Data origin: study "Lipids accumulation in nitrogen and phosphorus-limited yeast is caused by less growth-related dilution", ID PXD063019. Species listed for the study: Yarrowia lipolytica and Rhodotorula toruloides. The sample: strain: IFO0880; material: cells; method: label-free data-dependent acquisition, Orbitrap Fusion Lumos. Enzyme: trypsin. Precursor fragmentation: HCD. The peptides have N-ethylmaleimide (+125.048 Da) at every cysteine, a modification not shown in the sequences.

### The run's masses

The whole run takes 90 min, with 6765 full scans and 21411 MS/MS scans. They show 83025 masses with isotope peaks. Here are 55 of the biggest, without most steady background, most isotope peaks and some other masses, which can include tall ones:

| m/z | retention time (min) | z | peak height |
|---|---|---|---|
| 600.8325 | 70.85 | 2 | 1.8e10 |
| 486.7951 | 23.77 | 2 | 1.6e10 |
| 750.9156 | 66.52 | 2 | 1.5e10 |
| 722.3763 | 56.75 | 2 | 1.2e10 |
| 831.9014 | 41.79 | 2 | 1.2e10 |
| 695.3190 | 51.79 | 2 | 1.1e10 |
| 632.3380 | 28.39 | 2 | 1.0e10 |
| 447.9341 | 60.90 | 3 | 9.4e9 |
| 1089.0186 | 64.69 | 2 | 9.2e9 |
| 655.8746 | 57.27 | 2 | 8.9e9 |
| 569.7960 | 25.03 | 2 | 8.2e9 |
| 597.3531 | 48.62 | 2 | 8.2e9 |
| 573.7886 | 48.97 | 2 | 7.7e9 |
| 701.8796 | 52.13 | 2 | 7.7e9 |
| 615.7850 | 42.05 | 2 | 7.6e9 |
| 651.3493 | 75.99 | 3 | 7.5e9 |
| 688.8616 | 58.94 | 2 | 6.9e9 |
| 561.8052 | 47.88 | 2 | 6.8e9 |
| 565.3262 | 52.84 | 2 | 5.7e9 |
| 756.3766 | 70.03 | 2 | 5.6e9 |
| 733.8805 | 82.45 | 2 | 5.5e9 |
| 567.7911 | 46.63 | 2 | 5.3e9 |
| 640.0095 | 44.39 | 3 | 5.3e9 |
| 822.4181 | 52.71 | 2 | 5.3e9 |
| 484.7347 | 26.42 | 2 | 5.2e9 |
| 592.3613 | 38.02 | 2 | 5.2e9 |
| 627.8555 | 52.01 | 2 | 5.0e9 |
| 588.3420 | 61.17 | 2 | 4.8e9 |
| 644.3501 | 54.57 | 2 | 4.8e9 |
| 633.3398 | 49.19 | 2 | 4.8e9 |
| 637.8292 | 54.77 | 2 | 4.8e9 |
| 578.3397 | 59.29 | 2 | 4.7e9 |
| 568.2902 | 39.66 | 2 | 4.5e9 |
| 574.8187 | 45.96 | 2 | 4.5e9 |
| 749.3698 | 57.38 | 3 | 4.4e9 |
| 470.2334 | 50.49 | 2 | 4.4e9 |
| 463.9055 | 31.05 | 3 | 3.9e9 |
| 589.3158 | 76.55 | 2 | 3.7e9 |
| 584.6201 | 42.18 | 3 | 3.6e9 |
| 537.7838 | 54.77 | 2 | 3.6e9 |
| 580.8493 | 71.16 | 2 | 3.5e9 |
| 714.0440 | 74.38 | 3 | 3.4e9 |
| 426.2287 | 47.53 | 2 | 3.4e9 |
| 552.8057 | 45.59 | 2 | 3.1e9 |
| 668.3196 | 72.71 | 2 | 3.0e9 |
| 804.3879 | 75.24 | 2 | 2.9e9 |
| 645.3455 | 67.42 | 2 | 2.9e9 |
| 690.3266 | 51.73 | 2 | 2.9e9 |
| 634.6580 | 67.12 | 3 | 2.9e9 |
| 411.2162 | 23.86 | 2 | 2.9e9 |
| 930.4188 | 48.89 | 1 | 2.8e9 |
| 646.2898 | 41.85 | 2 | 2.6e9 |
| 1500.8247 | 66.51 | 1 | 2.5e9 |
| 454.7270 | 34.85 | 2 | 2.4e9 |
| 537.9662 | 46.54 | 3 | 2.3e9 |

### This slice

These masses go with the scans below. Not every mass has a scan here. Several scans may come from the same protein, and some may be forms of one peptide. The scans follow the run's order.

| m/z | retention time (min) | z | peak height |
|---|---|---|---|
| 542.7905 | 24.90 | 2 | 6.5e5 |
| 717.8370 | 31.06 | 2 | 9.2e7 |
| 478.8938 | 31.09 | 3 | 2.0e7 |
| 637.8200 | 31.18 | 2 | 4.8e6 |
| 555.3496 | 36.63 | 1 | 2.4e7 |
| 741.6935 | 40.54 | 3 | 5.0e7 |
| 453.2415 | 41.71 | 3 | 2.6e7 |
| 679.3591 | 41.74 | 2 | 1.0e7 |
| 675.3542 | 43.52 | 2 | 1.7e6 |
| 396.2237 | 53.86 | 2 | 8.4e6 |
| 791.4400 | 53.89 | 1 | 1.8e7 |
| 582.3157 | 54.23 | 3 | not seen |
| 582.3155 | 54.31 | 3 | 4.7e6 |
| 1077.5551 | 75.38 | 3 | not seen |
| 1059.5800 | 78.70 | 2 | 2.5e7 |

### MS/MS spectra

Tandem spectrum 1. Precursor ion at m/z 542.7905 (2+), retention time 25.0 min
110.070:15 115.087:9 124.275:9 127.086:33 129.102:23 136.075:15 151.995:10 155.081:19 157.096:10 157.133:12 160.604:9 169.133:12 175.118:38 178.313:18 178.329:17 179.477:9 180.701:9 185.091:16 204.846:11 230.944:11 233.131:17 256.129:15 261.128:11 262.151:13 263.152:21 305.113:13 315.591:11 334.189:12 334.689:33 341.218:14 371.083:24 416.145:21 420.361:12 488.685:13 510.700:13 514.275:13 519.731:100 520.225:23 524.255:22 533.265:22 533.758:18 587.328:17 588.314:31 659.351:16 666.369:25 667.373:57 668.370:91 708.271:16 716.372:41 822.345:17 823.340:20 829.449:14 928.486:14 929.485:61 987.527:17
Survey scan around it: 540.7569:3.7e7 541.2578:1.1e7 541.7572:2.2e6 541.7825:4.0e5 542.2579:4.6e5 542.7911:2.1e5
Likeliest peptide: PSAIGAPSSAAR (99%)
From: BY PROTMAP: gi|472585380|gb|EMS22934.1| F-type H+-transporting ATPase subunit f [Rhodosporidium toruloides NP11] (FGENESH: predicted gene_11.225, A0A0K3CLQ4)
Fragment matches: 157.10 = a2, 175.12 = y1, 185.09 = b2, 256.13 = b3, 588.31 = y6, 659.35 = y7, 716.37 = y8, 829.45 = y9, 987.53 = y11

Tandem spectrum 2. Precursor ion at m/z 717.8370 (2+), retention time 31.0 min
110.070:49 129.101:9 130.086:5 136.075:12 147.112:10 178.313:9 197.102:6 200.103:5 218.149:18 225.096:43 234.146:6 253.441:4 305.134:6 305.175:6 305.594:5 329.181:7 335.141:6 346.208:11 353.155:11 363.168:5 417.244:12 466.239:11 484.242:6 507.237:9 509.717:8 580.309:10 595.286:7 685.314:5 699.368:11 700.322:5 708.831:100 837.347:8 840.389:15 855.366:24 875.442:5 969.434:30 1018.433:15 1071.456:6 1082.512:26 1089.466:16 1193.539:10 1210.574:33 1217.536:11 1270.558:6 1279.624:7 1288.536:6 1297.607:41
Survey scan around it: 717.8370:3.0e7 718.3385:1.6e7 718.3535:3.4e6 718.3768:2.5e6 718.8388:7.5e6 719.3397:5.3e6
Likeliest peptide: HSQIEMEYAQAK (99%)
From: Phosphoglycolate phosphatase (AAT19DRAFT_12038, A0A2T0AF37)
Fragment matches: 110.07 = immonium H, 129.10 = y1-H2O, 130.09 = y1-NH3, 136.08 = immonium Y, 147.11 = y1, 197.10 = a2, 200.10 = internal AQ, 218.15 = y2, 225.10 = b2, 329.18 = y3-NH3, 335.14 = b3-H2O, 346.21 = y3, 353.16 = b3, 363.17 = internal YAQ, 417.24 = y4, 466.24 = b4, 509.72 = b8^2+, 580.31 = y5, 595.29 = b5, 708.83 = precursor-H2O^2+, 837.35 = b7-H2O, 840.39 = y7, 855.37 = b7, 969.43 = y8, 1018.43 = b8, 1071.46 = b9-H2O, 1082.51 = y9, 1089.47 = b9, 1193.54 = y10-NH3, 1210.57 = y10, 1217.54 = b10, 1270.56 = b11-H2O, 1297.61 = y11

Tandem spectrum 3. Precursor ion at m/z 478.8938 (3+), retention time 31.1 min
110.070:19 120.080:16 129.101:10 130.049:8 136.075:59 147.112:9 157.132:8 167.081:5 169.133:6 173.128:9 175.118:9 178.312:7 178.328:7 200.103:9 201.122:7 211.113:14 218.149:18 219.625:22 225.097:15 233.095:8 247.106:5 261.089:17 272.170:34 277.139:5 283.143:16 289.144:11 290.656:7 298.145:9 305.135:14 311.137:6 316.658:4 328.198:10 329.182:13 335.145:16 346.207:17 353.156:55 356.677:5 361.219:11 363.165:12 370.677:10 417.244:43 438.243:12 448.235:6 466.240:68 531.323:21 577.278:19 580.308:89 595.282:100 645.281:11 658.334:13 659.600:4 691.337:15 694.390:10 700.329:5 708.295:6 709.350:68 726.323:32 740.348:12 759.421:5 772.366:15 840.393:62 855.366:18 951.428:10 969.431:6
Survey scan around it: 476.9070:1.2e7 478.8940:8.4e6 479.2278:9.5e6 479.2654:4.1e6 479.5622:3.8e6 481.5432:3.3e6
The same neutral mass as scan 2, at another charge and at about the same time. Recurring here: that scan's b7, y1, y2, y3, y4, y5, y7 and y8.
Likeliest peptide: HSQIEMEYAQAK (99%)
From: Phosphoglycolate phosphatase (AAT19DRAFT_12038, A0A2T0AF37)
Fragment matches: 110.07 = immonium H, 129.10 = y1-H2O, 136.08 = immonium Y, 147.11 = y1, 200.10 = internal AQ, 201.12 = y2-NH3, 218.15 = y2, 225.10 = b2, 233.10 = internal EM-CO, 261.09 = internal EM, 290.66 = y5^2+, 298.15 = b5^2+, 328.20 = y3-H2O, 329.18 = y3-NH3, 335.15 = b3-H2O, 346.21 = y3, 353.16 = b3, 363.17 = internal YAQ, 417.24 = y4, 438.24 = a4, 466.24 = b4, 577.28 = b5-H2O, 580.31 = y5, 595.28 = b5, 691.34 = y6-H2O, 709.35 = y6, 726.32 = b6, 840.39 = y7, 855.37 = b7, 951.43 = y8-H2O, 969.43 = y8

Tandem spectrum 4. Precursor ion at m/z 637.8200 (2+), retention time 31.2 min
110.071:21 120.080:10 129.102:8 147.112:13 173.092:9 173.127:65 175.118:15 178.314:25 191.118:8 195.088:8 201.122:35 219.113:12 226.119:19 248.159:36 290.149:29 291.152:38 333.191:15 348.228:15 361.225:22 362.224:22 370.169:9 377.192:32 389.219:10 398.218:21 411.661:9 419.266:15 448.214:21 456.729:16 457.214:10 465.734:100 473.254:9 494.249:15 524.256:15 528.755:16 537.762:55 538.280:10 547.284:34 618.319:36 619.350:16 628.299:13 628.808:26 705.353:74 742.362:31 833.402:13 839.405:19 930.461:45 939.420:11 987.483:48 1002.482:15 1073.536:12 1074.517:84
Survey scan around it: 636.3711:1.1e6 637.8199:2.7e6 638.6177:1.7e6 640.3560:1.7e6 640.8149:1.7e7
Likeliest peptide: SLSGPQSAVDSAR (99%)
From: K Homology domain-containing protein (AAT19DRAFT_13109, A0A2T0ADL2)
Fragment matches: 173.13 = a2, 175.12 = y1, 201.12 = b2, 226.12 = internal PQ, 333.19 = y3, 370.17 = internal SGPQ, 448.21 = y4, 456.73 = y9-H2O^2+, 465.73 = y9^2+, 494.25 = y10^2+, 528.76 = y11-H2O^2+, 537.76 = y11^2+, 547.28 = y5, 618.32 = y6, 628.81 = precursor-H2O^2+, 705.35 = y7, 833.40 = y8, 930.46 = y9, 987.48 = y10, 1074.52 = y11

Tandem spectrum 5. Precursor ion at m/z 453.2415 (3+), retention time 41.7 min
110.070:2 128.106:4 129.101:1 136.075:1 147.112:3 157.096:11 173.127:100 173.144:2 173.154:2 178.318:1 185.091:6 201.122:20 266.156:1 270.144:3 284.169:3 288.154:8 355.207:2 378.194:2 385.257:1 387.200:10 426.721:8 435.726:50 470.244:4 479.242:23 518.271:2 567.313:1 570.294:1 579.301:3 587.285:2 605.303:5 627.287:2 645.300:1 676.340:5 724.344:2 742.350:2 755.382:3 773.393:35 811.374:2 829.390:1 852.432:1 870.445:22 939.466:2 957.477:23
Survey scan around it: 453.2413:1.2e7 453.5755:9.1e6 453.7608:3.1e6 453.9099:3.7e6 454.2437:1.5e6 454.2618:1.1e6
Likeliest peptide: SISISPPASYAHK (99%)
From: K Homology domain-containing protein (AAT19DRAFT_13109, A0A2T0ADL2)
Fragment matches: 110.07 = immonium H, 129.10 = y1-H2O, 136.08 = immonium Y, 147.11 = y1, 157.10 = internal SP-CO, 173.13 = a2, 185.09 = internal SP, 201.12 = b2, 270.14 = b3-H2O, 284.17 = y2, 288.15 = b3, 355.21 = y3, 378.19 = y7-H2O^2+, 387.20 = y7^2+, 426.72 = y8-H2O^2+, 435.73 = y8^2+, 479.24 = y9^2+, 518.27 = y4, 567.31 = b6-H2O, 570.29 = y11-H2O^2+, 579.30 = y11^2+, 587.29 = internal PPASYA, 605.30 = y5, 627.29 = internal PASYAH, 676.34 = y6, 755.38 = y7-H2O, 773.39 = y7, 852.43 = y8-H2O, 870.45 = y8, 939.47 = y9-H2O, 957.48 = y9

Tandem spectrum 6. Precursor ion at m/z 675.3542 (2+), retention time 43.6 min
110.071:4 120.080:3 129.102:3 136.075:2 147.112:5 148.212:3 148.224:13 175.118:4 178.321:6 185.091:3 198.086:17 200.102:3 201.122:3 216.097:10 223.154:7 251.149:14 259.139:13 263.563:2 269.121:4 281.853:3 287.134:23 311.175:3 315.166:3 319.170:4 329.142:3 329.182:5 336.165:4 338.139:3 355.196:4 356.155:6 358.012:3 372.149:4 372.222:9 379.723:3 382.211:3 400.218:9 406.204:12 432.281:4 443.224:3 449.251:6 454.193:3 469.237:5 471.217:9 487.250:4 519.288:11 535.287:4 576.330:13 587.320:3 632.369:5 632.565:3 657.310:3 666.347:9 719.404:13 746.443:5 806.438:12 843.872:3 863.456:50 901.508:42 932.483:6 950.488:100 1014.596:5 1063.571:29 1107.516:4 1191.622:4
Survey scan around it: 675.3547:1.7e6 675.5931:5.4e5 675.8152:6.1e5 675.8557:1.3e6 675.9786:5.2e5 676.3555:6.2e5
Likeliest peptide: ASGALSGSSIISSGR (99%)
From: Phosphoglycolate phosphatase (AAT19DRAFT_12038, A0A2T0AF37)
Fragment matches: 175.12 = y1, 198.09 = b3-H2O, 201.12 = internal LS, 216.10 = b3, 259.14 = a4, 269.12 = b4-H2O, 287.13 = b4, 319.17 = y3, 329.18 = internal SGAL, 372.22 = a5, 382.21 = b5-H2O, 400.22 = b5, 406.20 = y4, 469.24 = b6-H2O, 487.25 = b6, 519.29 = y5, 632.37 = y6, 666.35 = precursor-H2O^2+, 719.40 = y7, 806.44 = y8, 863.46 = y9, 932.48 = y10-H2O, 950.49 = y10, 1063.57 = y11, 1191.62 = y13

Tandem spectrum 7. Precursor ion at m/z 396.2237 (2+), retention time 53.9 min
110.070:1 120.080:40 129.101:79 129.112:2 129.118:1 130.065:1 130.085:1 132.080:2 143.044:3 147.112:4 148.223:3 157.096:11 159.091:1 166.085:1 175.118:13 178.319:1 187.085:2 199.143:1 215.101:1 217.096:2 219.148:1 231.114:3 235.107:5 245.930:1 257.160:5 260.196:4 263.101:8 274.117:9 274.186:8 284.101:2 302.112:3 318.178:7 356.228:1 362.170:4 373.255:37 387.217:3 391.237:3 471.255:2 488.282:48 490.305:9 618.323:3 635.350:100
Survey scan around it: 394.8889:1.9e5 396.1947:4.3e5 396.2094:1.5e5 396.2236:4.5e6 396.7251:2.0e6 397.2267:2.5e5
Likeliest peptide: GVFDVVR (85%)
From: a variant or close relative of K Homology domain-containing protein (AAT19DRAFT_13109, A0A2T0ADL2)
Fragment matches: 120.08 = immonium F, 129.10 = a2, 129.11 = immonium R, 157.10 = b2, 175.12 = y1, 199.14 = internal VV, 215.10 = internal DV, 235.11 = internal FD-CO, 257.16 = y2-NH3, 263.10 = internal FD, 274.19 = y2, 318.18 = y5^2+, 356.23 = y3-NH3, 362.17 = internal VFD, 373.26 = y3, 387.22 = precursor-H2O^2+, 471.26 = y4-NH3, 488.28 = y4, 618.32 = y5-NH3, 635.35 = y5

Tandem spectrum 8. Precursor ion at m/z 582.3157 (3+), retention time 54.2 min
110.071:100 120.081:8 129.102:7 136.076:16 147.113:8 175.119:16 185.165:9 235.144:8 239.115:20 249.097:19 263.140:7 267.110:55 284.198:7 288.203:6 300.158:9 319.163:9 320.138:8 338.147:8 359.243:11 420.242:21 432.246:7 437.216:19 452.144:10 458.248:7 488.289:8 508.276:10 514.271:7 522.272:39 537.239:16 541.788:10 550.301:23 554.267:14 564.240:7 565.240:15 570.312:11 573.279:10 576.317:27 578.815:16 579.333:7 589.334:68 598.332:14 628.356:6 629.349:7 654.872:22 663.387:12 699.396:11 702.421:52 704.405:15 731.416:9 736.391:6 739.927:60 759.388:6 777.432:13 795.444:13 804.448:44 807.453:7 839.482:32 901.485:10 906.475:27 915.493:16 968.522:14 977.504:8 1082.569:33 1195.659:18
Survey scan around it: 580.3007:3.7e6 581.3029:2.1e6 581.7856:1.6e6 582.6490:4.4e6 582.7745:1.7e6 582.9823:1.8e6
Likeliest peptide: HEAVILNEHLTEALR (99%)
From: Phosphoglycolate phosphatase (AAT19DRAFT_12038, A0A2T0AF37)
Fragment matches: 110.07 = immonium H, 175.12 = y1, 239.12 = a2, 249.10 = b2-H2O, 267.11 = b2, 284.20 = internal AVI, 288.20 = y2, 300.16 = internal EAV, 320.14 = b3-H2O, 338.15 = b3, 359.24 = y3, 420.24 = y7^2+, 437.22 = b4, 488.29 = y4, 522.27 = b9^2+, 541.79 = y9^2+, 550.30 = b5, 576.32 = precursor-H2O^3+, 578.82 = b10^2+, 589.33 = y5, 598.33 = y10^2+, 654.87 = y11^2+, 663.39 = b6, 702.42 = y6, 704.41 = y12^2+, 731.42 = y13-NH3^2+, 739.93 = y13^2+, 777.43 = b7, 795.44 = y14-H2O^2+, 804.45 = y14^2+, 839.48 = y7, 906.48 = b8, 968.52 = y8, 1082.57 = y9, 1195.66 = y10

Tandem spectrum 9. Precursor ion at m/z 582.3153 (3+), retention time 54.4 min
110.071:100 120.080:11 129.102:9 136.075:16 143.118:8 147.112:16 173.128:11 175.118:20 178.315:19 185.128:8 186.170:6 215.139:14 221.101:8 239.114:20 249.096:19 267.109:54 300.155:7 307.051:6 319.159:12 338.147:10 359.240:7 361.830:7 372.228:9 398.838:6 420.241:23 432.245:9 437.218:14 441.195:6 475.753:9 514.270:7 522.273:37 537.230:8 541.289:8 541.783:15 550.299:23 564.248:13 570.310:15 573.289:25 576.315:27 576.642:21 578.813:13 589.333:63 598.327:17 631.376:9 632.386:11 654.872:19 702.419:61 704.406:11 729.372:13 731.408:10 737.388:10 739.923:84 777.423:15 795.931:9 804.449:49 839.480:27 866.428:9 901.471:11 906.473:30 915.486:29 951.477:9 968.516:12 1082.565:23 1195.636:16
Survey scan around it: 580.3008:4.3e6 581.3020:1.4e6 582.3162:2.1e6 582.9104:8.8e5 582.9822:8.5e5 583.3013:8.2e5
The same precursor as scan 8 and at about the same time. Recurring here: that scan's y9, y9^2+, y10, y10^2+, y11^2+, y12^2+, y13^2+ and y14^2+.
Likeliest peptide: HEAVILNEHLTEALR (99%)
From: Phosphoglycolate phosphatase (AAT19DRAFT_12038, A0A2T0AF37)
Fragment matches: 110.07 = immonium H, 175.12 = y1, 185.13 = internal AL, 215.14 = internal LT, 239.11 = a2, 249.10 = b2-H2O, 267.11 = b2, 300.16 = internal EAV, 338.15 = b3, 359.24 = y3, 420.24 = y7^2+, 437.22 = b4, 475.75 = y8-H2O^2+, 522.27 = b9^2+, 541.78 = y9^2+, 550.30 = b5, 576.32 = precursor-H2O^3+, 576.64 = precursor-NH3^3+, 578.81 = b10^2+, 589.33 = y5, 598.33 = y10^2+, 654.87 = y11^2+, 702.42 = y6, 704.41 = y12^2+, 729.37 = b13^2+, 731.41 = y13-NH3^2+, 739.92 = y13^2+, 777.42 = b7, 795.93 = y14-NH3^2+, 804.45 = y14^2+, 839.48 = y7, 906.47 = b8, 951.48 = y8-NH3, 968.52 = y8, 1082.57 = y9, 1195.64 = y10

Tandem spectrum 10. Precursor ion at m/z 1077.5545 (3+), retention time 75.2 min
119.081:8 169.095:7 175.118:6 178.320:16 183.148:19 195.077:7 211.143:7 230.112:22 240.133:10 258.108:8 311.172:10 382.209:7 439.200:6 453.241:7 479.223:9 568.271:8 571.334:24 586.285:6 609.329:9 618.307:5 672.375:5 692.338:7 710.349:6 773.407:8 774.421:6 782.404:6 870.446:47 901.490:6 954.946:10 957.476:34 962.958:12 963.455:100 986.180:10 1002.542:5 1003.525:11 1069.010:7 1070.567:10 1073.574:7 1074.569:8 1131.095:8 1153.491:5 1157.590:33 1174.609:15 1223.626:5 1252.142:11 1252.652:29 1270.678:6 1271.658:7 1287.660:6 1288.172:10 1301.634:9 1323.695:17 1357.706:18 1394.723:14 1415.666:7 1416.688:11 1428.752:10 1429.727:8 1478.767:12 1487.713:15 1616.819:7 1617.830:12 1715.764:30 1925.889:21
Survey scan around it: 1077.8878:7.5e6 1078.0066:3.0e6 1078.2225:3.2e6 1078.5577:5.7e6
Against scan 5, the neutral mass is about 1872.94 Da heavier. Recurring here: scan 5's y7, y8 and y9.
Likeliest peptide: SSTPAAAAAGVSSTTLQISTASISISPPASYAHK (90%)
From: K Homology domain-containing protein (AAT19DRAFT_13109, A0A2T0ADL2)
Fragment matches: 240.13 = internal PAA, 258.11 = b3-H2O, 311.17 = internal PAAA, 382.21 = internal PAAAA, 453.24 = internal PAAAAA, 568.27 = b7-H2O, 586.29 = b7, 710.35 = b9-H2O, 773.41 = y7, 870.45 = y8, 957.48 = y9, 1070.57 = y10, 1157.59 = y11, 1223.63 = y24^2+, 1252.14 = y25^2+, 1252.65 = y12-H2O, 1270.68 = y12, 1287.66 = y26^2+, 1288.17 = y26^2+ iso1, 1357.71 = y13, 1428.75 = y14, 1429.73 = y30^2+, 1616.82 = y16, 1617.83 = y16 iso1
Probable co-eluting peptide: TQPICANCATQTTPLWR (2+, m/z 1077.51): 175.12 = y1, 230.11 = b2, 571.33 = y4, 901.49 = y7, 1073.57 = y9, 1301.63 = y10, 1415.67 = y11

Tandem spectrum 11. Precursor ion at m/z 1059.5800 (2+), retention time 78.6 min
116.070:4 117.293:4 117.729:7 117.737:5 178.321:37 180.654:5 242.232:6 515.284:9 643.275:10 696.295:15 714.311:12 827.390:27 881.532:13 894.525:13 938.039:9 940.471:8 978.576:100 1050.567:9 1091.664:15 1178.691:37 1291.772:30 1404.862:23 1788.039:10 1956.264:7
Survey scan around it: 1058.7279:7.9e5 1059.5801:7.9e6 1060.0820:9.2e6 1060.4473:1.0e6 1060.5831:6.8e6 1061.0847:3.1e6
Likeliest peptide: [Acetyl]-SNSPNTALLSLPPLRPSPSK (99%)
From: Putative response to unfolded-protein (FGENESH: predicted gene_9.302, A0A0K3CKV8)
Fragment matches: 515.28 = y5, 643.28 = b6, 696.30 = b7-H2O, 714.31 = b7, 827.39 = b8, 881.53 = y8, 894.53 = y17^2+, 938.04 = y18^2+, 940.47 = b9, 978.58 = y9, 1050.57 = precursor-H2O^2+, 1091.66 = y10, 1178.69 = y11, 1291.77 = y12, 1404.86 = y13, 1788.04 = y17

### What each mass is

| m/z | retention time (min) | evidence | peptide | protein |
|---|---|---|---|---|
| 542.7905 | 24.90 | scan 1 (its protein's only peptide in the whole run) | PSAIGAPSSAAR | BY PROTMAP: gi|472585380|gb|EMS22934.1| F-type H+-transporting ATPase subunit f [Rhodosporidium toruloides NP11] (A0A0K3CLQ4) (rests on one peptide) |
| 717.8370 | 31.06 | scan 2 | HSQIEMEYAQAK | Phosphoglycolate phosphatase (A0A2T0AF37) |
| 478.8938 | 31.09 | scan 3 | HSQIEMEYAQAK | Phosphoglycolate phosphatase (A0A2T0AF37) |
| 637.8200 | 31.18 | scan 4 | SLSGPQSAVDSAR | K Homology domain-containing protein (A0A2T0ADL2) |
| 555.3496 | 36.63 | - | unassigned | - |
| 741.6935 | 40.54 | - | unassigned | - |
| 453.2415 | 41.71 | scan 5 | SISISPPASYAHK | K Homology domain-containing protein (A0A2T0ADL2) |
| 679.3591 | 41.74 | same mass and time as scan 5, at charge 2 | SISISPPASYAHK | K Homology domain-containing protein (A0A2T0ADL2) |
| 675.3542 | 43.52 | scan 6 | ASGALSGSSIISSGR | Phosphoglycolate phosphatase (A0A2T0AF37) |
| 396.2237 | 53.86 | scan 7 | GVFDVVR | a variant or close relative of K Homology domain-containing protein (A0A2T0ADL2) |
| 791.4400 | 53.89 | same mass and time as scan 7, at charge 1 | GVFDVVR | a variant or close relative of K Homology domain-containing protein (A0A2T0ADL2) |
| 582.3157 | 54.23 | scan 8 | HEAVILNEHLTEALR | Phosphoglycolate phosphatase (A0A2T0AF37) |
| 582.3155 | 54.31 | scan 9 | HEAVILNEHLTEALR | Phosphoglycolate phosphatase (A0A2T0AF37) |
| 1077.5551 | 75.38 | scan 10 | SSTPAAAAAGVSSTTLQISTASISISPPASYAHK | K Homology domain-containing protein (A0A2T0ADL2) |
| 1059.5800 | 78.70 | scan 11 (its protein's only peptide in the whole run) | [Acetyl]-SNSPNTALLSLPPLRPSPSK | Putative response to unfolded-protein (A0A0K3CKV8) (rests on one peptide) |

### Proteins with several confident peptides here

- Scans 2, 3, 6, 8 and 9: 3 peptides of Phosphoglycolate phosphatase (AAT19DRAFT_12038, A0A2T0AF37). These scans cover residues 251-262, 358-372 and 431-445 of its 560 residues.
- Scans 4, 5, 7 and 10: 4 peptides of K Homology domain-containing protein (AAT19DRAFT_13109, A0A2T0ADL2) or of its close relatives.